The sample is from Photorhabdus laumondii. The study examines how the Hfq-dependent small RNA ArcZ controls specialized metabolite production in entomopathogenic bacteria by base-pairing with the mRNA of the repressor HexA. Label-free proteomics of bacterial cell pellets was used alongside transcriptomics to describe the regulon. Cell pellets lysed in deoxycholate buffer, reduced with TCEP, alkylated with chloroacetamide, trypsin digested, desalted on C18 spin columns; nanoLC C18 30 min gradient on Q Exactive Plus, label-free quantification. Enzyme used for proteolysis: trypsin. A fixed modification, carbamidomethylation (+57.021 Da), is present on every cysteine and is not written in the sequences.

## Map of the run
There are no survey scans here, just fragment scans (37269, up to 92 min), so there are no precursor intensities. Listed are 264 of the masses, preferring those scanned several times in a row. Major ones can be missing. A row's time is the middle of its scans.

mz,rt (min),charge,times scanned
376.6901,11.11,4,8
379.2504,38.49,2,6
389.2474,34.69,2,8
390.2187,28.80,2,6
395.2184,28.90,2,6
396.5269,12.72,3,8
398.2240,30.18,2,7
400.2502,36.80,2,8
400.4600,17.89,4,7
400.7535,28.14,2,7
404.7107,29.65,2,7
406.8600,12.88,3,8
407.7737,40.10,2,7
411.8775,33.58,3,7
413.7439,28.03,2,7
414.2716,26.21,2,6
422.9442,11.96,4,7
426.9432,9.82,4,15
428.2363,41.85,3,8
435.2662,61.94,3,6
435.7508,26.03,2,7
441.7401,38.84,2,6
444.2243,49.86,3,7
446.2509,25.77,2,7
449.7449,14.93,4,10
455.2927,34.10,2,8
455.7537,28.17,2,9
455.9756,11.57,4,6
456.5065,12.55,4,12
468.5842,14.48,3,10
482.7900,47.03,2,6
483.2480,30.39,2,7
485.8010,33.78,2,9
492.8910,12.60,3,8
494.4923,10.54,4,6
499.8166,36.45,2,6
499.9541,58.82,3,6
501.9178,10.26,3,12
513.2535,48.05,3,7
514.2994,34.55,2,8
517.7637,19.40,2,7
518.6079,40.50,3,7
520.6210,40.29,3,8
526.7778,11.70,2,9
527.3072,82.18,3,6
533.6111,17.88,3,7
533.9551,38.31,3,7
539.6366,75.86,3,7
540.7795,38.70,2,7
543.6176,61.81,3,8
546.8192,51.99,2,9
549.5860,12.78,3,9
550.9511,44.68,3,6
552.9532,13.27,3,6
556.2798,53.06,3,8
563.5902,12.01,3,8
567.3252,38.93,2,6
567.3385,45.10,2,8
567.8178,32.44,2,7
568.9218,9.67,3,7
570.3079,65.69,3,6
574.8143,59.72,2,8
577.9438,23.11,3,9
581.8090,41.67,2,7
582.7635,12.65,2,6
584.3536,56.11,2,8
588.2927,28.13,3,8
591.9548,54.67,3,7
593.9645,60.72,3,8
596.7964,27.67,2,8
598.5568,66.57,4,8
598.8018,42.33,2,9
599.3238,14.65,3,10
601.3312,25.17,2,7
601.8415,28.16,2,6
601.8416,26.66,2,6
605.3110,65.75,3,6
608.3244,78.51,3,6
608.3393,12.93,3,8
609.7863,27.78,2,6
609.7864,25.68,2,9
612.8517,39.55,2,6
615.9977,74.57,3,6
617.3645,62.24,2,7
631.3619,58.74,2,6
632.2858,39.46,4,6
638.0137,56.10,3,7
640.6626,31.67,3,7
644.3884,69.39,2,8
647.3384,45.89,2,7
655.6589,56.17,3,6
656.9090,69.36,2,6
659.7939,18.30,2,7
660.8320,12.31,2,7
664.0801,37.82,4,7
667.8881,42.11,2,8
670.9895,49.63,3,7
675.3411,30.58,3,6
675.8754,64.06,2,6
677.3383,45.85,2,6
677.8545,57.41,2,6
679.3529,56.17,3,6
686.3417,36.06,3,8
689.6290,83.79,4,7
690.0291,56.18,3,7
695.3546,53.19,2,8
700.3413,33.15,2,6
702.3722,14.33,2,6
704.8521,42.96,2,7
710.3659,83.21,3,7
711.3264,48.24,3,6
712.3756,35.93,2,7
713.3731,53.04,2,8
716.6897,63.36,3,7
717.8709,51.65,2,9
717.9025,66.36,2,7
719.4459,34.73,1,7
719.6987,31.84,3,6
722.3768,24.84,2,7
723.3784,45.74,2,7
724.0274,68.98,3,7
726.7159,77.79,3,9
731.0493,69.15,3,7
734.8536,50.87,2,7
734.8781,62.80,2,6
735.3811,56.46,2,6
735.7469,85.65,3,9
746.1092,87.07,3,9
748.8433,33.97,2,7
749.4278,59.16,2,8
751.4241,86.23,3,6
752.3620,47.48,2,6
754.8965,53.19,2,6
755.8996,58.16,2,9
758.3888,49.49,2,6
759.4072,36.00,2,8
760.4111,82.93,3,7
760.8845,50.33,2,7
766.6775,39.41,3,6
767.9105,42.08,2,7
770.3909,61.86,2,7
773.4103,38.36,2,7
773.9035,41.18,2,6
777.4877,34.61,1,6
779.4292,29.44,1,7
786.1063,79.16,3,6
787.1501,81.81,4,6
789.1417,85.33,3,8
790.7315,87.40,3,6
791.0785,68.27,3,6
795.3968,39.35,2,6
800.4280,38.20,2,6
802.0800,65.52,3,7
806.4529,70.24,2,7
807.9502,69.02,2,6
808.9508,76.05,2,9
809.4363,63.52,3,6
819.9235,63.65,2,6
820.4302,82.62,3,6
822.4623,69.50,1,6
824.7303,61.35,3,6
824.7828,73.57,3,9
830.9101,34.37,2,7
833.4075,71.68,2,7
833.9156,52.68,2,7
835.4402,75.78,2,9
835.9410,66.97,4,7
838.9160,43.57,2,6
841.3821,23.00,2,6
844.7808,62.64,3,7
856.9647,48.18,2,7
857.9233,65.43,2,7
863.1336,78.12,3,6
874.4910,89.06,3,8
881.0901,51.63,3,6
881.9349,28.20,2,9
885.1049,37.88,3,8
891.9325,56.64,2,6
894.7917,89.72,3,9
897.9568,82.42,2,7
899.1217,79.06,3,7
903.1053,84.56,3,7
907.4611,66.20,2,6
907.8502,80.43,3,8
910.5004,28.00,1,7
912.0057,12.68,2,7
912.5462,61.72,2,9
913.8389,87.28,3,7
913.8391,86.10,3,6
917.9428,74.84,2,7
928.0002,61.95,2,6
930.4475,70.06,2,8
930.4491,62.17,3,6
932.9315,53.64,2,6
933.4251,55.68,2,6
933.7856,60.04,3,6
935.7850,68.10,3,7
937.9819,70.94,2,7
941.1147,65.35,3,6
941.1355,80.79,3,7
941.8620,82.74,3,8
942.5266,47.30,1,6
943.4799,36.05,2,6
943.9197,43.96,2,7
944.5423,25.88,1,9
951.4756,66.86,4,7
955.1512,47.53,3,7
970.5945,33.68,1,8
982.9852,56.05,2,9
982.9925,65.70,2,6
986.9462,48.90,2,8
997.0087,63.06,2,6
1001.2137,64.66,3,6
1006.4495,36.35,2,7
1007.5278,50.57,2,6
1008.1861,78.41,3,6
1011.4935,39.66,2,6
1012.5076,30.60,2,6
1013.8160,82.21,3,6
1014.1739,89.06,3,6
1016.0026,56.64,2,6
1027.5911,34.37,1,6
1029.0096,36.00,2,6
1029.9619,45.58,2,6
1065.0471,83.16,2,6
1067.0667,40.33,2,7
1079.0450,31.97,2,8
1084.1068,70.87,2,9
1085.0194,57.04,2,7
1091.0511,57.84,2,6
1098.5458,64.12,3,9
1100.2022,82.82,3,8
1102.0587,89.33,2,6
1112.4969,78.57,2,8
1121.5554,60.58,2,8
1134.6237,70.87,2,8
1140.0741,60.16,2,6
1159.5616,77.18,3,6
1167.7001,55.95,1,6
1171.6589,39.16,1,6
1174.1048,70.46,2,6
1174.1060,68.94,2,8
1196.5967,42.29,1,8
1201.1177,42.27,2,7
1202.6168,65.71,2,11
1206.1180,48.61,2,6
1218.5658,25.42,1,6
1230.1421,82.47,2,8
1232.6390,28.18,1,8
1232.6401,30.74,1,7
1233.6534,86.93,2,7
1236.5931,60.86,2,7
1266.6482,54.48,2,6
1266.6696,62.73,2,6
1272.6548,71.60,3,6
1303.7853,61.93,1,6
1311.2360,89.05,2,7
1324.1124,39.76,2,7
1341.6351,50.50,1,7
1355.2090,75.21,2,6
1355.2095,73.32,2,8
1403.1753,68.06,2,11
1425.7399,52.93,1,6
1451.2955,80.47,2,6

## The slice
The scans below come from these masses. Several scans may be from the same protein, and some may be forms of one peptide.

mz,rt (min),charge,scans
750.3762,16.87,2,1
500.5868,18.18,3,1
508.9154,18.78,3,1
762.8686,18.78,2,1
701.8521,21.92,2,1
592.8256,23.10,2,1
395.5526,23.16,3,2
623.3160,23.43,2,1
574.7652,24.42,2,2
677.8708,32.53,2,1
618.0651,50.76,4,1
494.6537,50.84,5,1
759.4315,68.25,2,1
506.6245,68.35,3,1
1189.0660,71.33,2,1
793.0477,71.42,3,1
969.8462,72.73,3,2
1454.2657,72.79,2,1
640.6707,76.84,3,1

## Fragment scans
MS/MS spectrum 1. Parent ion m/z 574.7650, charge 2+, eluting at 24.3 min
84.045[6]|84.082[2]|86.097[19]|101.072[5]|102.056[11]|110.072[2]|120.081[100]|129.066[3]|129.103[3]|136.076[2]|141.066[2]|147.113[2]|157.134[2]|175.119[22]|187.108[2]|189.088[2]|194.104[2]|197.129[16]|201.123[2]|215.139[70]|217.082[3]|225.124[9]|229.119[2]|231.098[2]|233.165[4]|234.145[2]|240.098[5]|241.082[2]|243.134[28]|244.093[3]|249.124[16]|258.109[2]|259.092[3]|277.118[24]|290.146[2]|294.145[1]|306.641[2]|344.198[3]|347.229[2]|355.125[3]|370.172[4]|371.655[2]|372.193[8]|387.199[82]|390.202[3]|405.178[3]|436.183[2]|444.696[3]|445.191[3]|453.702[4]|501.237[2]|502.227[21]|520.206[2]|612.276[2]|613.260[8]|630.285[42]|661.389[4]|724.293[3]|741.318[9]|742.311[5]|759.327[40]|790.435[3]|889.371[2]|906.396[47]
Candidate: ELFEQDPDR
Reliability: very strong
Protein: Glucose-6-phosphate isomerase (pgi, Q7MZB4)
Fragment ions:
  175.119 y1
  290.146 y2
  387.199 y3
  502.227 y4
  630.285 y5
  759.327 y6
  906.396 y7
  453.702 y7^2
  243.134 b2
  390.202 b3
  370.172 y3-NH3
  612.276 y5-H2O
  613.260 y5-NH3
  306.641 y5-H2O^2
  741.318 y6-H2O
  371.655 y6-NH3^2
  889.371 y7-NH3
  444.696 y7-H2O^2
  445.191 y7-NH3^2
  225.124 b2-H2O
  372.193 b3-H2O
  501.237 b4-H2O
  102.056 a1
  215.139 a2
  240.098 int. EQ-H2O
  244.093 int. QD
  249.124 int. FE-CO
  258.109 int. EQ
  277.118 int. FE
  405.178 int. FEQ
  520.206 int. FEQD
  84.045 immonium E-H2O
  86.097 immonium L/I
  101.072 immonium Q
  120.081 immonium F
  742.311 y6-H2O isotope

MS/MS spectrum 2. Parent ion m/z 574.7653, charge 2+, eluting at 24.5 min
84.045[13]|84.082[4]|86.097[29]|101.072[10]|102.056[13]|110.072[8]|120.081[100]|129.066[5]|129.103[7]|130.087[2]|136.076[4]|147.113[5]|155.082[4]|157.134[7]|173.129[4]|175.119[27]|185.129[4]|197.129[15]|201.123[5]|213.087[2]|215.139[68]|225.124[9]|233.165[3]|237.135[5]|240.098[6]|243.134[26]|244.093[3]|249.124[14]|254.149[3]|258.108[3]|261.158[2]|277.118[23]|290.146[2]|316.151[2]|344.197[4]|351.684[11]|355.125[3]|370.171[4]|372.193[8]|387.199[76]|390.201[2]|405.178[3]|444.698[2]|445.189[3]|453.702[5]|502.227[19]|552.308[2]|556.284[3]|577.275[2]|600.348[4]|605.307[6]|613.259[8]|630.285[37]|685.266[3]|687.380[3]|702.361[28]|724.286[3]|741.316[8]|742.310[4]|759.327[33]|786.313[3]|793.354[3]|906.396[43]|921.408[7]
Same precursor as scan 1 and at about the same time. Shared peaks include scan 1's y1, y2, y3, y4, y5, y6, y7 and y7^2.
Candidate: ELFEQDPDR
Reliability: very strong
Protein: Glucose-6-phosphate isomerase (pgi, Q7MZB4)
Fragment ions:
  175.119 y1
  290.146 y2
  387.199 y3
  502.227 y4
  630.285 y5
  759.327 y6
  906.396 y7
  453.702 y7^2
  243.134 b2
  390.201 b3
  370.171 y3-NH3
  613.259 y5-NH3
  741.316 y6-H2O
  444.698 y7-H2O^2
  445.189 y7-NH3^2
  225.124 b2-H2O
  372.193 b3-H2O
  102.056 a1
  215.139 a2
  213.087 int. DP
  233.165 int. LF-CO
  240.098 int. EQ-H2O
  244.093 int. QD
  249.124 int. FE-CO
  258.108 int. EQ
  261.158 int. LF
  277.118 int. FE
  405.178 int. FEQ
  84.045 immonium E-H2O
  86.097 immonium L/I
  101.072 immonium Q
  120.081 immonium F
  742.310 y6-H2O isotope

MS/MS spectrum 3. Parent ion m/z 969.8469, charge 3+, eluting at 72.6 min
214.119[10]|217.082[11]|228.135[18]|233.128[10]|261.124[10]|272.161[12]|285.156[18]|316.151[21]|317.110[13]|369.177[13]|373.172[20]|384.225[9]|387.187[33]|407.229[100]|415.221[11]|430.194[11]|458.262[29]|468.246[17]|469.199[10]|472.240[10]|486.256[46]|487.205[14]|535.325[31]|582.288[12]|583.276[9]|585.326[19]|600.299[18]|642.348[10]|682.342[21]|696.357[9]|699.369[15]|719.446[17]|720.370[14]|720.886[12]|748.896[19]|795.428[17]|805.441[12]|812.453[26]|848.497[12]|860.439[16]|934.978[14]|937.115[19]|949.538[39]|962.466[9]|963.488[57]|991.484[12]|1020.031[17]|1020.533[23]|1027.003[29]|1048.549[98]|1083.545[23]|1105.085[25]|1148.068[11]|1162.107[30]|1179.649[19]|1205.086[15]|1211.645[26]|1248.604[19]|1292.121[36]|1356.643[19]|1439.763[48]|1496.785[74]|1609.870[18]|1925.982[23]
Candidate: GITDVVNIGIGGSDLGPYMVTEALKPYK
Reliability: very strong
Protein: Glucose-6-phosphate isomerase (pgi, Q7MZB4)
Fragment ions:
  407.229 y3
  535.325 y4
  719.446 y6
  848.497 y7
  949.538 y8
  1179.649 y10
  1439.763 y12
  1496.785 y13
  748.896 y13^2
  1609.870 y14
  805.441 y14^2
  934.978 y17^2
  1925.982 y18
  963.488 y18^2
  1020.031 y19^2
  1048.549 y20^2
  1105.085 y21^2
  1162.107 y22^2
  1211.645 y23^2
  272.161 b3
  387.187 b4
  486.256 b5
  585.326 b6
  699.369 b7
  812.453 b8
  369.177 b4-H2O
  468.246 b5-H2O
  682.342 b7-NH3
  795.428 b8-NH3
  458.262 a5
  214.119 int. VN
  217.082 int. TD
  228.135 int. NI
  233.128 int. PY-CO
  261.124 int. PY
  285.156 int. NIG
  316.151 int. TDV
  317.110 int. GGSD
  373.172 int. GSDL
  384.225 int. VNIG
  415.221 int. TDVV
  1020.533 y19^2 isotope

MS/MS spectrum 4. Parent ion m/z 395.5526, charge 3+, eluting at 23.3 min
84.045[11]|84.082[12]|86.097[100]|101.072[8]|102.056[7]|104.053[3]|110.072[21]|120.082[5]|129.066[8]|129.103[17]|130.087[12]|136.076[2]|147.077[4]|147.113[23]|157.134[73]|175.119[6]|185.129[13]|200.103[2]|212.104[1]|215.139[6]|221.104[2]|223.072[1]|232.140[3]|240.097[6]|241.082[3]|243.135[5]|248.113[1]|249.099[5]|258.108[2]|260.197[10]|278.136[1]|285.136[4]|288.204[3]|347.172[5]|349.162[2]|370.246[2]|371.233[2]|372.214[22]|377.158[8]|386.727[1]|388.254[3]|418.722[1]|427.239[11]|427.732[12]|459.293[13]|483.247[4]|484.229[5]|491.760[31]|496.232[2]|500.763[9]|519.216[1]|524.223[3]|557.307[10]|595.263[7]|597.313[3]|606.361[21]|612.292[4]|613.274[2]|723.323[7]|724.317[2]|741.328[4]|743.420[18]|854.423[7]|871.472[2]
Candidate: ALEQHFAQIK
Reliability: very strong
Protein: Glucose-6-phosphate isomerase (pgi, Q7MZB4)
Fragment ions:
  147.113 y1
  260.197 y2
  388.254 y3
  459.293 y4
  606.361 y5
  743.420 y6
  372.214 y6^2
  871.472 y7
  500.763 y8^2
  557.307 y9^2
  185.129 b2
  129.103 y1-H2O
  130.087 y1-NH3
  370.246 y3-H2O
  371.233 y3-NH3
  427.732 y7-NH3^2
  491.760 y8-H2O^2
  157.134 a2
  200.103 int. AQ
  215.139 int. LE-CO
  240.097 int. EQ-H2O
  243.135 int. LE
  258.108 int. EQ
  285.136 int. HF
  347.172 int. FAQ
  484.229 int. QHFA
  84.045 immonium E-H2O
  84.082 immonium K-NH3
  86.097 immonium L/I
  101.072 immonium Q
  102.056 immonium E
  110.072 immonium H
  120.082 immonium F

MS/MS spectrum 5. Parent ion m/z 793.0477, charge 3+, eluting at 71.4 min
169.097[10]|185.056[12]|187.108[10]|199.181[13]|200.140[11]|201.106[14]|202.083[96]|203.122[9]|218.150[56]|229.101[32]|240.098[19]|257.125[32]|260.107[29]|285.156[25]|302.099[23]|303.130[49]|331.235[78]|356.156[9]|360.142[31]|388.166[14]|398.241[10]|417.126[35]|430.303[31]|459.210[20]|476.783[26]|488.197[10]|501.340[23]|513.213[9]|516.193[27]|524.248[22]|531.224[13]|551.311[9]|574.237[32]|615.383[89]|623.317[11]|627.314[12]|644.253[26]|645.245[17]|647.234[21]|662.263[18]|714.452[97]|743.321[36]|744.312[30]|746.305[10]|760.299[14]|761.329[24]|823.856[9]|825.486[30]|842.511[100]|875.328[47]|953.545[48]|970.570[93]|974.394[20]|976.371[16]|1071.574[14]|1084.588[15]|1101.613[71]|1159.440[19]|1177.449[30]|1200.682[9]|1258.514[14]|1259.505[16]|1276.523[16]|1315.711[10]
Candidate: SNTPMMVDGEDVMQQVNAVLAK
Reliability: very strong
Protein: Glucose-6-phosphate isomerase (pgi, Q7MZB4)
Fragment ions:
  218.150 y2
  331.235 y3
  430.303 y4
  501.340 y5
  615.383 y6
  714.452 y7
  842.511 y8
  970.570 y9
  1101.613 y10
  551.311 y10^2
  1200.682 y11
  1315.711 y12
  202.083 b2
  303.130 b3
  531.224 b5
  662.263 b6
  761.329 b7
  1177.449 b11
  1276.523 b12
  200.140 y2-H2O
  825.486 y8-NH3
  953.545 y9-NH3
  1084.588 y10-NH3
  185.056 b2-NH3
  513.213 b5-H2O
  644.253 b6-H2O
  743.321 b7-H2O
  744.312 b7-NH3
  1159.440 b11-H2O
  1258.514 b12-H2O
  1259.505 b12-NH3
  201.106 int. PM-CO
  229.101 int. PM
  257.125 int. QQ
  260.107 int. MQ
  285.156 int. VNA
  302.099 int. DGE
  360.142 int. PMM
  388.166 int. MQQ
  398.241 int. NAVL
  417.126 int. DGED
  459.210 int. PMMV
  574.237 int. PMMVD

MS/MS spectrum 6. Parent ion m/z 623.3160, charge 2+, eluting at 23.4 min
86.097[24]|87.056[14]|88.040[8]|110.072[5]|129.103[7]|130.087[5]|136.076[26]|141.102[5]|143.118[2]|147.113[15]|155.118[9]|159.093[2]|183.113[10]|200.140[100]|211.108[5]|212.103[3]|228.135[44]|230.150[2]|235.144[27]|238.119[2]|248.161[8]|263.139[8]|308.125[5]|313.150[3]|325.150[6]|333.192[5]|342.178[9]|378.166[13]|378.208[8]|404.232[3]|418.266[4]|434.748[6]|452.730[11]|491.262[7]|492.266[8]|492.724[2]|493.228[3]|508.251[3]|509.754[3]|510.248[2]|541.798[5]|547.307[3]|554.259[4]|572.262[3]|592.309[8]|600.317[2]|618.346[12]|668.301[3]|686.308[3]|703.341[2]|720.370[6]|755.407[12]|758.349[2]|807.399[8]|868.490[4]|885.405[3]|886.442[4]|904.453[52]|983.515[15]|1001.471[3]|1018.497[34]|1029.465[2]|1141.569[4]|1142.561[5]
Candidate: NINPSQTSAWK
Reliability: very strong
Protein: Glucose-6-phosphate isomerase (pgi, Q7MZB4)
Fragment ions:
  147.113 y1
  333.192 y2
  404.232 y3
  491.262 y4
  592.309 y5
  720.370 y6
  807.399 y7
  904.453 y8
  452.730 y8^2
  1018.497 y9
  509.754 y9^2
  228.135 b2
  342.178 b3
  129.103 y1-H2O
  130.087 y1-NH3
  703.341 y6-NH3
  886.442 y8-H2O
  1001.471 y9-NH3
  211.108 b2-NH3
  325.150 b3-NH3
  508.251 b5-H2O
  87.056 a1
  200.140 a2
  212.103 int. NP
  313.150 int. PSQ
  572.262 int. PSQTSA
  86.097 immonium L/I
  159.093 immonium W
  510.248 y9^2 isotope
Looks chimeric with: YVDIHAEGITK, charge 2, m/z 623.33; its peaks: y2 248.161, b2 263.139, b3 378.166, y4 418.266, y5 547.307, y6 618.346, y7 755.407, y8 868.490, b8 885.405, y9 983.515

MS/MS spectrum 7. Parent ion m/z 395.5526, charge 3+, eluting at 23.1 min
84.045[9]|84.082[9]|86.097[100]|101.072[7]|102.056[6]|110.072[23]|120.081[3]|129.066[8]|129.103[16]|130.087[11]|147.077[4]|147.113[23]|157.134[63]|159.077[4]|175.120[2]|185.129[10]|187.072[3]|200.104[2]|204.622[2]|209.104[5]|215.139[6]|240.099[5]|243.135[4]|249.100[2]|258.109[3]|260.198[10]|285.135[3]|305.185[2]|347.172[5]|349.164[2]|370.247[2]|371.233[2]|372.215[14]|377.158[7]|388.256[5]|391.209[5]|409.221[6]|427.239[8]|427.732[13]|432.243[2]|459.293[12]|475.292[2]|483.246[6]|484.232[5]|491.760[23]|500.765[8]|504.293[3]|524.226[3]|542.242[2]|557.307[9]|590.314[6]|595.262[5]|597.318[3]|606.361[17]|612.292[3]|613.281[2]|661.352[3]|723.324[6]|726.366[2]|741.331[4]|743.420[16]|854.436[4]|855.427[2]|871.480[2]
The same precursor as scan 4 and at about the same time. Shared peaks include that scan's y3, y4, y5, y6, y6^2, y7, y8^2 and y9^2.
Candidate: ALEQHFAQIK
Reliability: very strong
Protein: Glucose-6-phosphate isomerase (pgi, Q7MZB4)
Fragment ions:
  147.113 y1
  260.198 y2
  388.256 y3
  459.293 y4
  606.361 y5
  743.420 y6
  372.215 y6^2
  871.480 y7
  500.765 y8^2
  557.307 y9^2
  185.129 b2
  129.103 y1-H2O
  130.087 y1-NH3
  370.247 y3-H2O
  371.233 y3-NH3
  427.732 y7-NH3^2
  491.760 y8-H2O^2
  157.134 a2
  200.104 int. AQ
  215.139 int. LE-CO
  240.099 int. EQ-H2O
  243.135 int. LE
  258.109 int. EQ
  285.135 int. HF
  347.172 int. FAQ
  484.232 int. QHFA
  542.242 int. EQHF
  84.045 immonium E-H2O
  84.082 immonium K-NH3
  86.097 immonium L/I
  101.072 immonium Q
  102.056 immonium E
  110.072 immonium H
  120.081 immonium F

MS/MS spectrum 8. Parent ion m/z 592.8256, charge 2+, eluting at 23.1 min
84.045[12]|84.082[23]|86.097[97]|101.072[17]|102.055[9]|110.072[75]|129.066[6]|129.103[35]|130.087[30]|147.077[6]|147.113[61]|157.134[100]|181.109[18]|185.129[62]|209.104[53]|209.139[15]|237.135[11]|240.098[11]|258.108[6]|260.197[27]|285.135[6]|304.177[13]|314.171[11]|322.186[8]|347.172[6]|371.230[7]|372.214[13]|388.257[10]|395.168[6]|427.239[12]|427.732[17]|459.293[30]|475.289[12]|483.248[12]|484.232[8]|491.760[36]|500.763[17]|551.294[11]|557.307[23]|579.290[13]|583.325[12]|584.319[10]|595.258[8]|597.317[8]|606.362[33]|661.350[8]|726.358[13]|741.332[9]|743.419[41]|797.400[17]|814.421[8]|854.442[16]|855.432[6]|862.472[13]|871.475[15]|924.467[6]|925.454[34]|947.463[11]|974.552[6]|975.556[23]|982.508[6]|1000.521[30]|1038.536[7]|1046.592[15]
Same neutral mass as scan 4, at another charge and at about the same time. The peaks in common include scan 4's y3, y4, y5, y6, y6^2, y7, y8^2 and y9^2.
Candidate: ALEQHFAQIK
Reliability: very strong
Protein: Glucose-6-phosphate isomerase (pgi, Q7MZB4)
Fragment ions:
  147.113 y1
  260.197 y2
  388.257 y3
  459.293 y4
  606.362 y5
  743.419 y6
  372.214 y6^2
  871.475 y7
  1000.521 y8
  500.763 y8^2
  557.307 y9^2
  185.129 b2
  314.171 b3
  579.290 b5
  726.358 b6
  797.400 b7
  925.454 b8
  1038.536 b9
  129.103 y1-H2O
  130.087 y1-NH3
  371.230 y3-NH3
  427.732 y7-NH3^2
  982.508 y8-H2O
  491.760 y8-H2O^2
  157.134 a2
  551.294 a5
  240.098 int. EQ-H2O
  258.108 int. EQ
  285.135 int. HF
  347.172 int. FAQ
  395.168 int. EQH
  484.232 int. QHFA
  84.045 immonium E-H2O
  84.082 immonium K-NH3
  86.097 immonium L/I
  101.072 immonium Q
  102.055 immonium E
  110.072 immonium H

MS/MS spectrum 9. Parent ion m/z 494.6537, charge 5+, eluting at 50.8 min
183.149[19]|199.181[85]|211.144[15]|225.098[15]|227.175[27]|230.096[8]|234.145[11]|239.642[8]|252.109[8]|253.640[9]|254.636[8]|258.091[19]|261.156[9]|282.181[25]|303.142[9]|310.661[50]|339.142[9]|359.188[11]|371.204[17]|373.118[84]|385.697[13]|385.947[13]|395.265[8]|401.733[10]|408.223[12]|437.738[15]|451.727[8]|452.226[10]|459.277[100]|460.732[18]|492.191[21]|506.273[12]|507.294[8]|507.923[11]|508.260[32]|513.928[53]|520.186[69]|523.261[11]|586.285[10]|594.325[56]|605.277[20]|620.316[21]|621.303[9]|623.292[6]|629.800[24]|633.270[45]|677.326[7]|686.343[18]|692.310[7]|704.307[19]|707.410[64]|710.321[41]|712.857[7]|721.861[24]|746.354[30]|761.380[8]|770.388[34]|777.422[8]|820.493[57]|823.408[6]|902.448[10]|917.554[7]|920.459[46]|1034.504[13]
Candidate: LIPCDFIAPAISHNPLSDHHSK
Reliability: very strong
Protein: Glucose-6-phosphate isomerase (pgi, Q7MZB4)
Fragment ions:
  234.145 y2
  371.204 y3
  508.260 y4
  254.636 y4^2
  623.292 y5
  710.321 y6
  823.408 y7
  920.459 y8
  460.732 y8^2
  1034.504 y9
  586.285 y10^2
  629.800 y11^2
  686.343 y12^2
  721.861 y13^2
  770.388 y14^2
  513.928 y14^3
  227.175 b2
  746.354 b6
  605.277 y5-H2O
  303.142 y5-H2O^2
  692.310 y6-H2O
  902.448 y8-H2O
  451.727 y8-H2O^2
  712.857 y13-H2O^2
  761.380 y14-H2O^2
  199.181 a2
  183.149 int. IP-CO
  211.144 int. IP
  225.098 int. SH
  230.096 int. PC-CO
  252.109 int. HN
  258.091 int. PC
  339.142 int. SHN
  373.118 int. PCD
  452.226 int. ISHN
  506.273 int. PAISH
  520.186 int. PCDF
  620.316 int. PAISHN
  633.270 int. PCDFI
  704.307 int. PCDFIA
Looks chimeric with: APLLSVFGGK, charge 2, m/z 494.80; its peaks: y3 261.156, b3 282.181, b4 395.265, y4 408.223, y5 507.294, y6 594.325, y7 707.410, y8 820.493, y9 917.554

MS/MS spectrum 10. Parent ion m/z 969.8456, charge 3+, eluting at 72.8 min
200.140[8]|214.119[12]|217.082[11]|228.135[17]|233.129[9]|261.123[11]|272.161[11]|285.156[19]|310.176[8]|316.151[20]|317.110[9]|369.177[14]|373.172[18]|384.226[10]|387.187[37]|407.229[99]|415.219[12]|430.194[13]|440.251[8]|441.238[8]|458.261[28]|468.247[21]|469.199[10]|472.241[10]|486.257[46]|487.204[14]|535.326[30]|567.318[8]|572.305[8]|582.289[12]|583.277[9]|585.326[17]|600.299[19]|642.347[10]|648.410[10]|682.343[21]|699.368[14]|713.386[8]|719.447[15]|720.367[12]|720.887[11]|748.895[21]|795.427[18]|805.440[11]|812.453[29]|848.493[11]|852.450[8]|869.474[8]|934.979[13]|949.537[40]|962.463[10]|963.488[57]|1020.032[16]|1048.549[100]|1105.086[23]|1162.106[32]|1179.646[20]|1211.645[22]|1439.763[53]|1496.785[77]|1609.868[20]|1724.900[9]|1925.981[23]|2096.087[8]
The same precursor as scan 3 and at about the same time. Shared peaks include scan 3's y17^2, y18, y18^2, y19^2, y20^2, y21^2, y22^2 and y23^2.
Candidate: GITDVVNIGIGGSDLGPYMVTEALKPYK
Reliability: very strong
Protein: Glucose-6-phosphate isomerase (pgi, Q7MZB4)
Fragment ions:
  310.176 y2
  407.229 y3
  535.326 y4
  648.410 y5
  719.447 y6
  848.493 y7
  949.537 y8
  1179.646 y10
  1439.763 y12
  1496.785 y13
  748.895 y13^2
  1609.868 y14
  805.440 y14^2
  1724.900 y15
  934.979 y17^2
  1925.981 y18
  963.488 y18^2
  1020.032 y19^2
  2096.087 y20
  1048.549 y20^2
  1105.086 y21^2
  1162.106 y22^2
  1211.645 y23^2
  272.161 b3
  387.187 b4
  486.257 b5
  585.326 b6
  699.368 b7
  812.453 b8
  869.474 b9
  369.177 b4-H2O
  468.247 b5-H2O
  567.318 b6-H2O
  682.343 b7-NH3
  795.427 b8-NH3
  852.450 b9-NH3
  458.261 a5
  200.140 int. NI-CO
  214.119 int. VN
  217.082 int. TD
  228.135 int. NI
  233.129 int. PY-CO
  261.123 int. PY
  285.156 int. NIG
  316.151 int. TDV
  317.110 int. GGSD
  373.172 int. GSDL
  384.226 int. VNIG
  415.219 int. TDVV

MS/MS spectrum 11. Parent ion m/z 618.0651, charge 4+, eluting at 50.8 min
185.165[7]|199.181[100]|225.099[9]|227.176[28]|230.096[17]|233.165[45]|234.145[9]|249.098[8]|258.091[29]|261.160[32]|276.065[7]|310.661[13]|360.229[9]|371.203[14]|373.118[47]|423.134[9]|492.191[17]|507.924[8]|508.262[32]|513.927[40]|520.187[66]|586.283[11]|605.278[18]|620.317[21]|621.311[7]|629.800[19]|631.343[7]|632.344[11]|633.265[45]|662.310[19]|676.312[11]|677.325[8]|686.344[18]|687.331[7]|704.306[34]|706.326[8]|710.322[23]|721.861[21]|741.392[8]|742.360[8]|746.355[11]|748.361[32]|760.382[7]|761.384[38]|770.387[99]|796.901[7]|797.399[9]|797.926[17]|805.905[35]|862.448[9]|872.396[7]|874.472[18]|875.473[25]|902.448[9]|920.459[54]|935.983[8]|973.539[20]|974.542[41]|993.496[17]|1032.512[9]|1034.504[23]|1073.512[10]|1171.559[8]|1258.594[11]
Same neutral mass as scan 9, in a different charge state and at about the same time. Recurring here: that scan's y8, y9, y10^2, y11^2, y12^2, y13^2, y14^2 and y14^3.
Candidate: LIPCDFIAPAISHNPLSDHHSK
Reliability: very strong
Protein: Glucose-6-phosphate isomerase (pgi, Q7MZB4)
Fragment ions:
  234.145 y2
  371.203 y3
  508.262 y4
  710.322 y6
  920.459 y8
  1034.504 y9
  1171.559 y10
  586.283 y10^2
  1258.594 y11
  629.800 y11^2
  686.344 y12^2
  721.861 y13^2
  770.387 y14^2
  513.927 y14^3
  805.905 y15^2
  862.448 y16^2
  935.983 y17^2
  993.496 y18^2
  1073.512 y19^2
  748.361 y20^3
  227.176 b2
  746.355 b6
  605.278 y5-H2O
  902.448 y8-H2O
  761.384 y14-H2O^2
  796.901 y15-H2O^2
  797.399 y15-NH3^2
  199.181 a2
  225.099 int. SH
  230.096 int. PC-CO
  233.165 int. FI-CO
  258.091 int. PC
  261.160 int. FI
  276.065 int. CD
  373.118 int. PCD
  423.134 int. CDF
  520.187 int. PCDF
  620.317 int. PAISHN
  633.265 int. PCDFI
  687.331 int. PLSDHH
  704.306 int. PCDFIA
  621.311 int. PAISHN isotope

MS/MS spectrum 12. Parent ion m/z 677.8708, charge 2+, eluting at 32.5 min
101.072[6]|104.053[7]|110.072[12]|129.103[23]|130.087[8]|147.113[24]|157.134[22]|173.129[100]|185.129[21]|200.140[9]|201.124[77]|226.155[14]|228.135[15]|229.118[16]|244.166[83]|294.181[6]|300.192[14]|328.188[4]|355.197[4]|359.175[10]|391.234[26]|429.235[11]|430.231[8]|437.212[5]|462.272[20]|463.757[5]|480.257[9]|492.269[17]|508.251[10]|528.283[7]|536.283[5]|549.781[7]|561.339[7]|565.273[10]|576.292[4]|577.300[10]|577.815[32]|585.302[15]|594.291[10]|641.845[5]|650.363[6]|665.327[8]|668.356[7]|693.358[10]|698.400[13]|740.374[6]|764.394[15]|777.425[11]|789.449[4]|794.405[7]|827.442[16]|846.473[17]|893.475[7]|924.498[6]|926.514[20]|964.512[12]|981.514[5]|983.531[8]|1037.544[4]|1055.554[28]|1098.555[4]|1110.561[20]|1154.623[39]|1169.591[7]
Candidate: TVVEVEHVAPFK
Reliability: very strong
Protein: Glucose-6-phosphate isomerase (pgi, Q7MZB4)
Fragment ions:
  147.113 y1
  294.181 y2
  391.234 y3
  462.272 y4
  561.339 y5
  698.400 y6
  827.442 y7
  926.514 y8
  463.757 y8^2
  1055.554 y9
  1154.623 y10
  577.815 y10^2
  201.124 b2
  300.192 b3
  429.235 b4
  794.405 b7
  893.475 b8
  964.512 b9
  129.103 y1-H2O
  130.087 y1-NH3
  1037.544 y9-H2O
  173.129 a2
  229.118 int. VE
  328.188 int. VVE
  437.212 int. EHVA
  110.072 immonium H
Looks chimeric with: ALADHGIVFGEPK, charge 2, m/z 677.36; its peaks: b2 185.129, y2 244.166, y4 430.231, b5 508.251, b6 565.273, y5 577.300, b8 777.425, y7 789.449, y8 846.473, b9 924.498, b10 981.514, y9 983.531, y10 1098.555, b11 1110.561, y11 1169.591

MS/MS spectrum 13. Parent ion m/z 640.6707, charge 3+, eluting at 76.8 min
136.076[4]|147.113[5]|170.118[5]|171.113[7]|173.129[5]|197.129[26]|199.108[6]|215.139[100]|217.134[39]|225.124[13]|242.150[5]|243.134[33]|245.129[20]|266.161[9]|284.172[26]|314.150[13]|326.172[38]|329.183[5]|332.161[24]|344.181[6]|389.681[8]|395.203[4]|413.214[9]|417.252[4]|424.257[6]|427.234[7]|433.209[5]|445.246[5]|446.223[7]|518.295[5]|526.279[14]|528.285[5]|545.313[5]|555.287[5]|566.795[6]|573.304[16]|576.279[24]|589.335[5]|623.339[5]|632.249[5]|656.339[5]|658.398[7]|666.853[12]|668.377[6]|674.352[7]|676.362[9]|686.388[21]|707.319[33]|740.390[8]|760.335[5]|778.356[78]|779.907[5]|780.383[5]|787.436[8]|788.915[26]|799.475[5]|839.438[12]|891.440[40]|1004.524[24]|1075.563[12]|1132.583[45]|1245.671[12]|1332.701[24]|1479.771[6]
Candidate: EITPFSLGALIAMYEHK
Reliability: very strong
Protein: Glucose-6-phosphate isomerase (pgi, Q7MZB4)
Fragment ions:
  147.113 y1
  284.172 y2
  413.214 y3
  576.279 y4
  707.319 y5
  778.356 y6
  389.681 y6^2
  891.440 y7
  446.223 y7^2
  1004.524 y8
  1075.563 y9
  1132.583 y10
  566.795 y10^2
  1245.671 y11
  623.339 y11^2
  1332.701 y12
  666.853 y12^2
  1479.771 y13
  740.390 y13^2
  788.915 y14^2
  526.279 y14^3
  839.438 y15^2
  243.134 b2
  344.181 b3
  266.161 y2-H2O
  395.203 y3-H2O
  779.907 y14-H2O^2
  225.124 b2-H2O
  326.172 b3-H2O
  215.139 a2
  171.113 int. LG
  199.108 int. TP
  217.134 int. PF-CO
  242.150 int. LGA
  245.129 int. PF
  314.150 int. PFS-H2O
  329.183 int. SLGA
  332.161 int. PFS
  433.209 int. TPFS
  445.246 int. PFSL
  573.304 int. PFSLGA
  136.076 immonium Y

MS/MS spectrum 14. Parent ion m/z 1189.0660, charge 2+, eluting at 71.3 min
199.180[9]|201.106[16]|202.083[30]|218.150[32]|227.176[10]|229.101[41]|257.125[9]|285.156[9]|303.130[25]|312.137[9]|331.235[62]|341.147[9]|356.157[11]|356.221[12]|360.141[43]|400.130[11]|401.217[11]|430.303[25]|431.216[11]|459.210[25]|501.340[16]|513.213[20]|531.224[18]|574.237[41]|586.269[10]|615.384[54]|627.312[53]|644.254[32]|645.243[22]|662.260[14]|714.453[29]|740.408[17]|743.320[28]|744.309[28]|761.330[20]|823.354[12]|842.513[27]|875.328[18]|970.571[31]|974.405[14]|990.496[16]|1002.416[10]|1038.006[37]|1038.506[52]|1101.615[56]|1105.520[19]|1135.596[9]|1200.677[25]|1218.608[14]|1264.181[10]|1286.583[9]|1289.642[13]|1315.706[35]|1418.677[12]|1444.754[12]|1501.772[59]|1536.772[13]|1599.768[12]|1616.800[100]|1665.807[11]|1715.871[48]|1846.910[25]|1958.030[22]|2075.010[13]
Same neutral mass as scan 5, at another charge and at about the same time. The peaks in common include scan 5's y5, y6, y7, y8, y9, y10, y11 and y12.
Candidate: SNTPMMVDGEDVMQQVNAVLAK
Reliability: very strong
Protein: Glucose-6-phosphate isomerase (pgi, Q7MZB4)
Fragment ions:
  218.150 y2
  331.235 y3
  430.303 y4
  501.340 y5
  615.384 y6
  714.453 y7
  842.513 y8
  970.571 y9
  1101.615 y10
  1200.677 y11
  1315.706 y12
  1444.754 y13
  1501.772 y14
  1616.800 y15
  1715.871 y16
  1846.910 y17
  2075.010 y19
  1038.006 y19^2
  202.083 b2
  303.130 b3
  531.224 b5
  662.260 b6
  761.330 b7
  1599.768 y15-NH3
  513.213 b5-H2O
  644.254 b6-H2O
  645.243 b6-NH3
  743.320 b7-H2O
  744.309 b7-NH3
  201.106 int. PM-CO
  229.101 int. PM
  257.125 int. QQ
  285.156 int. VNA
  360.141 int. PMM
  459.210 int. PMMV
  574.237 int. PMMVD
  1038.506 y19^2 isotope

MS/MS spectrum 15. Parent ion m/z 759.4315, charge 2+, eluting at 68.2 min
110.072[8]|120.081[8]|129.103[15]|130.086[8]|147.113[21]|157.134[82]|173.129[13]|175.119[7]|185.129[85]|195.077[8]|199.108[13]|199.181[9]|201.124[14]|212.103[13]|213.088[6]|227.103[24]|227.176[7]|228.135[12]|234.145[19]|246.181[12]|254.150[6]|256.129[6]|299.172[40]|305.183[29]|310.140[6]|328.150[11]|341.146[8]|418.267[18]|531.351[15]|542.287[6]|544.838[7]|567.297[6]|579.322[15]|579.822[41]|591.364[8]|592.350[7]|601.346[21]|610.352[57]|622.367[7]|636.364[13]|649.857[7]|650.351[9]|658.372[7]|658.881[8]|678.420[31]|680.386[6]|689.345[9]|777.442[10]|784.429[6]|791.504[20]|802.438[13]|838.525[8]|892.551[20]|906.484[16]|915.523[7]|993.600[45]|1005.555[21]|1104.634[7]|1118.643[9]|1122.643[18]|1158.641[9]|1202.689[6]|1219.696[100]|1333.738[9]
Candidate: ALNPETTLFLIASK
Reliability: very strong
Protein: Glucose-6-phosphate isomerase (pgi, Q7MZB4)
Fragment ions:
  147.113 y1
  234.145 y2
  305.183 y3
  418.267 y4
  531.351 y5
  678.420 y6
  791.504 y7
  892.551 y8
  993.600 y9
  1122.643 y10
  1219.696 y11
  610.352 y11^2
  1333.738 y12
  185.129 b2
  299.172 b3
  129.103 y1-H2O
  130.086 y1-NH3
  1104.634 y10-H2O
  601.346 y11-H2O^2
  658.372 y12-H2O^2
  157.134 a2
  199.108 int. PE-CO
  199.181 int. LI-CO
  212.103 int. NP
  227.103 int. PE
  227.176 int. LI
  228.135 int. LN
  310.140 int. PET-H2O
  328.150 int. PET
  341.146 int. NPE
  542.287 int. PETTL
  689.345 int. PETTLF
  120.081 immonium F
  658.881 y12-H2O^2 isotope

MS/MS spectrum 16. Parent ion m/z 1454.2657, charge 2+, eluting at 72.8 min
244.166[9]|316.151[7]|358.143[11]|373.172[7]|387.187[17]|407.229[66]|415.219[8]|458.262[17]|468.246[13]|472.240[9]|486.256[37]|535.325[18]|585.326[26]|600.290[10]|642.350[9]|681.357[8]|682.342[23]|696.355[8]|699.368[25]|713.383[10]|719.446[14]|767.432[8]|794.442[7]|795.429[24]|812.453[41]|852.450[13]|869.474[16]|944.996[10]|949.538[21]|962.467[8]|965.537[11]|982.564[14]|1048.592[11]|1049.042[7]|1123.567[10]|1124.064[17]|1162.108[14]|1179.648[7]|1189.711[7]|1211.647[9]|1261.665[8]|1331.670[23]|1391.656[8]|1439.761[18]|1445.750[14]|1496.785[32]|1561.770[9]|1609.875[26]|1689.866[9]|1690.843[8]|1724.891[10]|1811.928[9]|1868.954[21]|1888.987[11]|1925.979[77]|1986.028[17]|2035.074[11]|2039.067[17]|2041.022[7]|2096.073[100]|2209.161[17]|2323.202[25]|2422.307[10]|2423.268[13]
The same neutral mass as scan 10, at another charge and at about the same time. Recurring here: scan 10's y12, y13, y14, y15, y18, y20, y22^2 and y23^2.
Candidate: GITDVVNIGIGGSDLGPYMVTEALKPYK
Reliability: very strong
Protein: Glucose-6-phosphate isomerase (pgi, Q7MZB4)
Fragment ions:
  407.229 y3
  535.325 y4
  719.446 y6
  949.538 y8
  1179.648 y10
  1439.761 y12
  1496.785 y13
  1609.875 y14
  1724.891 y15
  1811.928 y16
  1868.954 y17
  1925.979 y18
  2039.067 y19
  2096.073 y20
  2209.161 y21
  2323.202 y22
  1162.108 y22^2
  1211.647 y23^2
  387.187 b4
  486.256 b5
  585.326 b6
  699.368 b7
  812.453 b8
  869.474 b9
  982.564 b10
  468.246 b5-H2O
  681.357 b7-H2O
  682.342 b7-NH3
  794.442 b8-H2O
  795.429 b8-NH3
  852.450 b9-NH3
  965.537 b10-NH3
  244.166 a3
  458.262 a5
  1445.750 parent-NH3^2
  316.151 int. TDV
  373.172 int. GSDL
  415.219 int. TDVV

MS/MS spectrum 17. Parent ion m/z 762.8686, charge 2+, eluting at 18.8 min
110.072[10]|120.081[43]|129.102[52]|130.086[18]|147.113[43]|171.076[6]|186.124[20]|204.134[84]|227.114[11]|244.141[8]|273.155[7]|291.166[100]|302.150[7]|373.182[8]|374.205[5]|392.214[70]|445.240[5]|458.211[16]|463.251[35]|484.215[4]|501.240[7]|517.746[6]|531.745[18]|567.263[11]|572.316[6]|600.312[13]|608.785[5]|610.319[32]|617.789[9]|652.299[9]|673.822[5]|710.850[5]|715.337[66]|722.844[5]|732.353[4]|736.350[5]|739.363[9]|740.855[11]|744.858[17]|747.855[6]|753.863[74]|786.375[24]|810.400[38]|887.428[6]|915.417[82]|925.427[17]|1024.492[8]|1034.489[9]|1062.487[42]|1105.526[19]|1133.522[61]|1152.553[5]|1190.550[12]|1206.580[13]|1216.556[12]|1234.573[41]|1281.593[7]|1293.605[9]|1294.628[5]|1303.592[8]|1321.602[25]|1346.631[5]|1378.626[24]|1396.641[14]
Candidate: SREQVDAEFATSGK
Reliability: very strong
Protein: Glucose-6-phosphate isomerase (pgi, Q7MZB4)
Fragment ions:
  147.113 y1
  204.134 y2
  291.166 y3
  392.214 y4
  463.251 y5
  610.319 y6
  739.363 y7
  810.400 y8
  925.427 y9
  1024.492 y10
  1152.553 y11
  1281.593 y12
  244.141 b2
  373.182 b3
  501.240 b4
  600.312 b5
  715.337 b6
  786.375 b7
  915.417 b8
  458.211 b8^2
  1062.487 b9
  531.745 b9^2
  1133.522 b10
  567.263 b10^2
  1234.573 b11
  617.789 b11^2
  1321.602 b12
  1378.626 b13
  129.102 y1-H2O
  130.086 y1-NH3
  186.124 y2-H2O
  273.155 y3-H2O
  374.205 y4-H2O
  445.240 y5-H2O
  227.114 b2-NH3
  484.215 b4-NH3
  1216.556 b11-H2O
  608.785 b11-H2O^2
  1303.592 b12-H2O
  652.299 b12-H2O^2
  572.316 a5
  887.428 a8
  1034.489 a9
  1105.526 a10
  1206.580 a11
  1293.605 a12
  753.863 parent-H2O^2
  120.081 immonium F
  1294.628 a12 isotope

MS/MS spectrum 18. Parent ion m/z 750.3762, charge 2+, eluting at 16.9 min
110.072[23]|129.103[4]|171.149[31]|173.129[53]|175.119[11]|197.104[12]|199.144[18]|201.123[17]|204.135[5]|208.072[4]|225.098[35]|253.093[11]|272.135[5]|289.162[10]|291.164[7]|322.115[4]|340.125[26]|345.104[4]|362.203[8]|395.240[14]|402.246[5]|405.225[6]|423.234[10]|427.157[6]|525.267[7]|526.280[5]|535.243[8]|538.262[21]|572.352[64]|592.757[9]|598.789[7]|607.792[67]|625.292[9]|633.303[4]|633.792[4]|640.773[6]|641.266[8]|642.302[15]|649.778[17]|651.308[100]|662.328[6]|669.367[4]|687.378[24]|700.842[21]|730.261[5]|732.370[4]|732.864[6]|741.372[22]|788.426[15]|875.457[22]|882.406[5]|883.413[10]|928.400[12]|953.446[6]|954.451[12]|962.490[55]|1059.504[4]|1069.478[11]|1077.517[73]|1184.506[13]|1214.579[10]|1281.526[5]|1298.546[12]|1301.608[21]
Candidate: VVSHDSSTN[+0.9840]GLINR
Reliability: very strong
Protein: Glucose-6-phosphate isomerase (pgi, Q7MZB4)
Fragment ions:
  175.119 y1
  289.162 y2
  402.246 y3
  572.352 y5
  687.378 y6
  788.426 y7
  875.457 y8
  962.490 y9
  1077.517 y10
  1214.579 y11
  607.792 y11^2
  1301.608 y12
  651.308 y12^2
  700.842 y13^2
  199.144 b2
  423.234 b4
  538.262 b5
  625.292 b6
  928.400 b9
  272.135 y2-NH3
  1059.504 y10-H2O
  598.789 y11-H2O^2
  642.302 y12-H2O^2
  405.225 b4-H2O
  171.149 a2
  395.240 a4
  741.372 parent-H2O^2
  197.104 int. SH-CO
  225.098 int. SH
  253.093 int. HD
  322.115 int. SHD-H2O
  340.125 int. SHD
  427.157 int. SHDS
  110.072 immonium H

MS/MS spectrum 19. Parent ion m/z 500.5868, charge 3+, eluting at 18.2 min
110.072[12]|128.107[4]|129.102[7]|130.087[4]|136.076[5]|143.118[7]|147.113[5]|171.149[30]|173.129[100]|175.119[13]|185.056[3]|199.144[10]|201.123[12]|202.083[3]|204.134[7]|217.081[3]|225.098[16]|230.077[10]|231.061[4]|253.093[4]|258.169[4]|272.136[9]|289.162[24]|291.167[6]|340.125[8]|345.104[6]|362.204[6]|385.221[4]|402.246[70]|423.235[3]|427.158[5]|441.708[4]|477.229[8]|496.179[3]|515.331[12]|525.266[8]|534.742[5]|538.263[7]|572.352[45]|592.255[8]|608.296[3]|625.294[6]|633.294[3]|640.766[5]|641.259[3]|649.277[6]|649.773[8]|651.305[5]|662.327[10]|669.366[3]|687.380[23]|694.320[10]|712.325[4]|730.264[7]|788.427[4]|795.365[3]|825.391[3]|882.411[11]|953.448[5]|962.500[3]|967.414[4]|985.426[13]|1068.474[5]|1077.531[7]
Same neutral mass as scan 18, at another charge. The peaks in common include scan 18's y1, y2, y3, y5, y6, y7, y9 and y12^2.
Candidate: VVSHDSSTN[+0.9840]GLINR
Reliability: very strong
Protein: Glucose-6-phosphate isomerase (pgi, Q7MZB4)
Fragment ions:
  175.119 y1
  289.162 y2
  402.246 y3
  515.331 y4
  258.169 y4^2
  572.352 y5
  687.380 y6
  788.427 y7
  962.500 y9
  651.305 y12^2
  199.144 b2
  423.235 b4
  538.263 b5
  625.294 b6
  712.325 b7
  985.426 b10
  272.136 y2-NH3
  385.221 y3-NH3
  694.320 b7-H2O
  795.365 b8-H2O
  967.414 b10-H2O
  171.149 a2
  217.081 int. TN[+0.9840]
  225.098 int. SH
  253.093 int. HD
  340.125 int. SHD
  427.158 int. SHDS
  110.072 immonium H

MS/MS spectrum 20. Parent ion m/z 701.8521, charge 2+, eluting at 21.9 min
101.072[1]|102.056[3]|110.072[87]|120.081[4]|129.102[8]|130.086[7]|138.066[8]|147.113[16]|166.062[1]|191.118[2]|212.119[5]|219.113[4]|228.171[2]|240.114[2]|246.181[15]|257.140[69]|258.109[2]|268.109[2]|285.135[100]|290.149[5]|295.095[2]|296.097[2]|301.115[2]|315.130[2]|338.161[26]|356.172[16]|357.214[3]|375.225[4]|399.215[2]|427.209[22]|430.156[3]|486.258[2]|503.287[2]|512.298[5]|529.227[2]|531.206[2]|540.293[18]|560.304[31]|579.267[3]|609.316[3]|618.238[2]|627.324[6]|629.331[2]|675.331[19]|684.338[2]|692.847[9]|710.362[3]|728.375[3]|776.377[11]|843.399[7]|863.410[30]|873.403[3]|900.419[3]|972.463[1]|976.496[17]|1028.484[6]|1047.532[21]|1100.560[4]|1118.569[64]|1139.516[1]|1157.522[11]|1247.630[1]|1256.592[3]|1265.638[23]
Candidate: HFAALSTN[+0.9840]GQEVK
Reliability: very strong
Protein: Glucose-6-phosphate isomerase (pgi, Q7MZB4)
Fragment ions:
  147.113 y1
  246.181 y2
  375.225 y3
  503.287 y4
  560.304 y5
  675.331 y6
  776.377 y7
  863.410 y8
  976.496 y9
  1047.532 y10
  1118.569 y11
  1265.638 y12
  285.135 b2
  356.172 b3
  427.209 b4
  540.293 b5
  627.324 b6
  728.375 b7
  843.399 b8
  900.419 b9
  1028.484 b10
  1157.522 b11
  579.267 b11^2
  1256.592 b12
  129.102 y1-H2O
  130.086 y1-NH3
  228.171 y2-H2O
  357.214 y3-H2O
  486.258 y4-NH3
  1100.560 y11-H2O
  1247.630 y12-H2O
  609.316 b6-H2O
  710.362 b7-H2O
  1139.516 b11-H2O
  257.140 a2
  399.215 a4
  512.298 a5
  692.847 parent-H2O^2
  191.118 int. FA-CO
  219.113 int. FA
  258.109 int. QE
  290.149 int. FAA
  301.115 int. N[+0.9840]GQ
  315.130 int. GQE
  430.156 int. N[+0.9840]GQE
  101.072 immonium Q
  102.056 immonium E
  110.072 immonium H
  120.081 immonium F

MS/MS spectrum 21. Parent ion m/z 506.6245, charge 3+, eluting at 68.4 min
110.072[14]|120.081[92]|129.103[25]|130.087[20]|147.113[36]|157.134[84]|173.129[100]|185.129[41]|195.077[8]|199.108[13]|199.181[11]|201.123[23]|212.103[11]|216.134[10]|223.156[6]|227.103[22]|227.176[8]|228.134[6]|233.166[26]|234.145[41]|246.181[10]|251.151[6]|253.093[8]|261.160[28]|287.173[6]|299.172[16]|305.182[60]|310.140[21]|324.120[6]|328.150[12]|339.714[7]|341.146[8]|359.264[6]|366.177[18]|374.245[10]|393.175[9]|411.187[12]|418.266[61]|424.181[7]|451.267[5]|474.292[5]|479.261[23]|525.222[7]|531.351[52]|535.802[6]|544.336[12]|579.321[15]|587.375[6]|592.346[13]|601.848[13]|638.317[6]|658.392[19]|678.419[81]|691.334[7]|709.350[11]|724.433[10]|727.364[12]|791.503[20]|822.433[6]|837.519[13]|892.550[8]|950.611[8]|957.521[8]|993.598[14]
The same neutral mass as scan 15, at another charge and at about the same time. Shared peaks include that scan's y2, y3, y4, y5, y6, y7, y8 and y9.
Candidate: ALNPETTLFLIASK
Reliability: very strong
Protein: Glucose-6-phosphate isomerase (pgi, Q7MZB4)
Fragment ions:
  147.113 y1
  234.145 y2
  305.182 y3
  418.266 y4
  531.351 y5
  678.419 y6
  339.714 y6^2
  791.503 y7
  892.550 y8
  993.598 y9
  185.129 b2
  299.172 b3
  727.364 b7
  129.103 y1-H2O
  130.087 y1-NH3
  216.134 y2-H2O
  287.173 y3-H2O
  201.123 y4-NH3^2
  709.350 b7-H2O
  822.433 b8-H2O
  157.134 a2
  199.108 int. PE-CO
  199.181 int. LI-CO
  212.103 int. NP
  227.103 int. PE
  227.176 int. LI
  228.134 int. LN
  233.166 int. LF-CO
  261.160 int. LF
  310.140 int. PET-H2O
  328.150 int. PET
  341.146 int. NPE
  374.245 int. LFL
  120.081 immonium F
Looks chimeric with: SLLDHILHLDIVK, charge 3, m/z 505.97; its peaks: y2 246.181, y3 359.264, y4 474.292, y5 587.375, y6 724.433, y7 837.519, y8 950.611

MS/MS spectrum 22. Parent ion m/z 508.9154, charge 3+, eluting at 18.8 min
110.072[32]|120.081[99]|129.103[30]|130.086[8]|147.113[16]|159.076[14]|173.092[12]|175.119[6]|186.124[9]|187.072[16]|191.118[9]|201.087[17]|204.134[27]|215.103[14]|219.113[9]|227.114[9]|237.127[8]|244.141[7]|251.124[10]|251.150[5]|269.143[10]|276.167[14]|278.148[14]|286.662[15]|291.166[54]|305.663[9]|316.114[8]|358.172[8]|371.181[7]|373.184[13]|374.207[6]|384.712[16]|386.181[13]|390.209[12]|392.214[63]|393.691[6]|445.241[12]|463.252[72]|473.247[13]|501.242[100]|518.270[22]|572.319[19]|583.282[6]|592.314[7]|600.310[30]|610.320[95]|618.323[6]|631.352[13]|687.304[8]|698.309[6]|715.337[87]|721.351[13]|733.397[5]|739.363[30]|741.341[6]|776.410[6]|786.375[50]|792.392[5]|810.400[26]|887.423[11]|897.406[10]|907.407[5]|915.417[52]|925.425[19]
The same neutral mass as scan 17, at another charge and at about the same time. Shared peaks include that scan's y2, y3, y4, y5, y6, y7, y8 and y9.
Candidate: SREQVDAEFATSGK
Reliability: very strong
Protein: Glucose-6-phosphate isomerase (pgi, Q7MZB4)
Fragment ions:
  147.113 y1
  204.134 y2
  291.166 y3
  392.214 y4
  463.252 y5
  610.320 y6
  305.663 y6^2
  739.363 y7
  810.400 y8
  925.425 y9
  244.141 b2
  373.184 b3
  501.242 b4
  251.124 b4^2
  600.310 b5
  715.337 b6
  358.172 b6^2
  786.375 b7
  393.691 b7^2
  915.417 b8
  129.103 y1-H2O
  130.086 y1-NH3
  186.124 y2-H2O
  374.207 y4-H2O
  445.241 y5-H2O
  592.314 y6-H2O
  721.351 y7-H2O
  792.392 y8-H2O
  227.114 b2-NH3
  583.282 b5-NH3
  698.309 b6-NH3
  897.406 b8-H2O
  473.247 a4
  572.319 a5
  887.423 a8
  159.076 int. DA-CO
  173.092 int. AT
  187.072 int. DA
  191.118 int. FA-CO
  201.087 int. AE
  215.103 int. VD
  219.113 int. FA
  316.114 int. DAE
  120.081 immonium F

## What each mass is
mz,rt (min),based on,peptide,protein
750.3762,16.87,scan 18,VVSHDSSTN[+0.9840]GLINR,pgi
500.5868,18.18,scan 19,VVSHDSSTN[+0.9840]GLINR,pgi
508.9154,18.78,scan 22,SREQVDAEFATSGK,pgi
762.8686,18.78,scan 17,SREQVDAEFATSGK,pgi
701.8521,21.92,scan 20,HFAALSTN[+0.9840]GQEVK,pgi
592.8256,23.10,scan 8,ALEQHFAQIK,pgi
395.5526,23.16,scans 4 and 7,ALEQHFAQIK,pgi
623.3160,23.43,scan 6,NINPSQTSAWK,pgi
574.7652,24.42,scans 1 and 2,ELFEQDPDR,pgi
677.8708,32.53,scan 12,TVVEVEHVAPFK,pgi
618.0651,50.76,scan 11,LIPCDFIAPAISHNPLSDHHSK,pgi
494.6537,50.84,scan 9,LIPCDFIAPAISHNPLSDHHSK,pgi
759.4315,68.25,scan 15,ALNPETTLFLIASK,pgi
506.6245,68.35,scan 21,ALNPETTLFLIASK,pgi
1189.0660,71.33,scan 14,SNTPMMVDGEDVMQQVNAVLAK,pgi
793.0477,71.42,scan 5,SNTPMMVDGEDVMQQVNAVLAK,pgi
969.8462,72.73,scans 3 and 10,GITDVVNIGIGGSDLGPYMVTEALKPYK,pgi
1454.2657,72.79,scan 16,GITDVVNIGIGGSDLGPYMVTEALKPYK,pgi
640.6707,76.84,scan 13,EITPFSLGALIAMYEHK,pgi

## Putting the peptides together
- Scans 1, 2, 3, 4, 5, 6, 7, 8, 9, 10, 11, 12, 13, 14, 15, 16, 17, 18, 19, 20, 21 and 22: 12 peptides of Glucose-6-phosphate isomerase (pgi, Q7MZB4). These scans cover residues 3-23, 29-37, 105-126, 146-173, 195-208, 239-251, 398-419, 436-461, 476-492 and 530-543 of its 548 residues.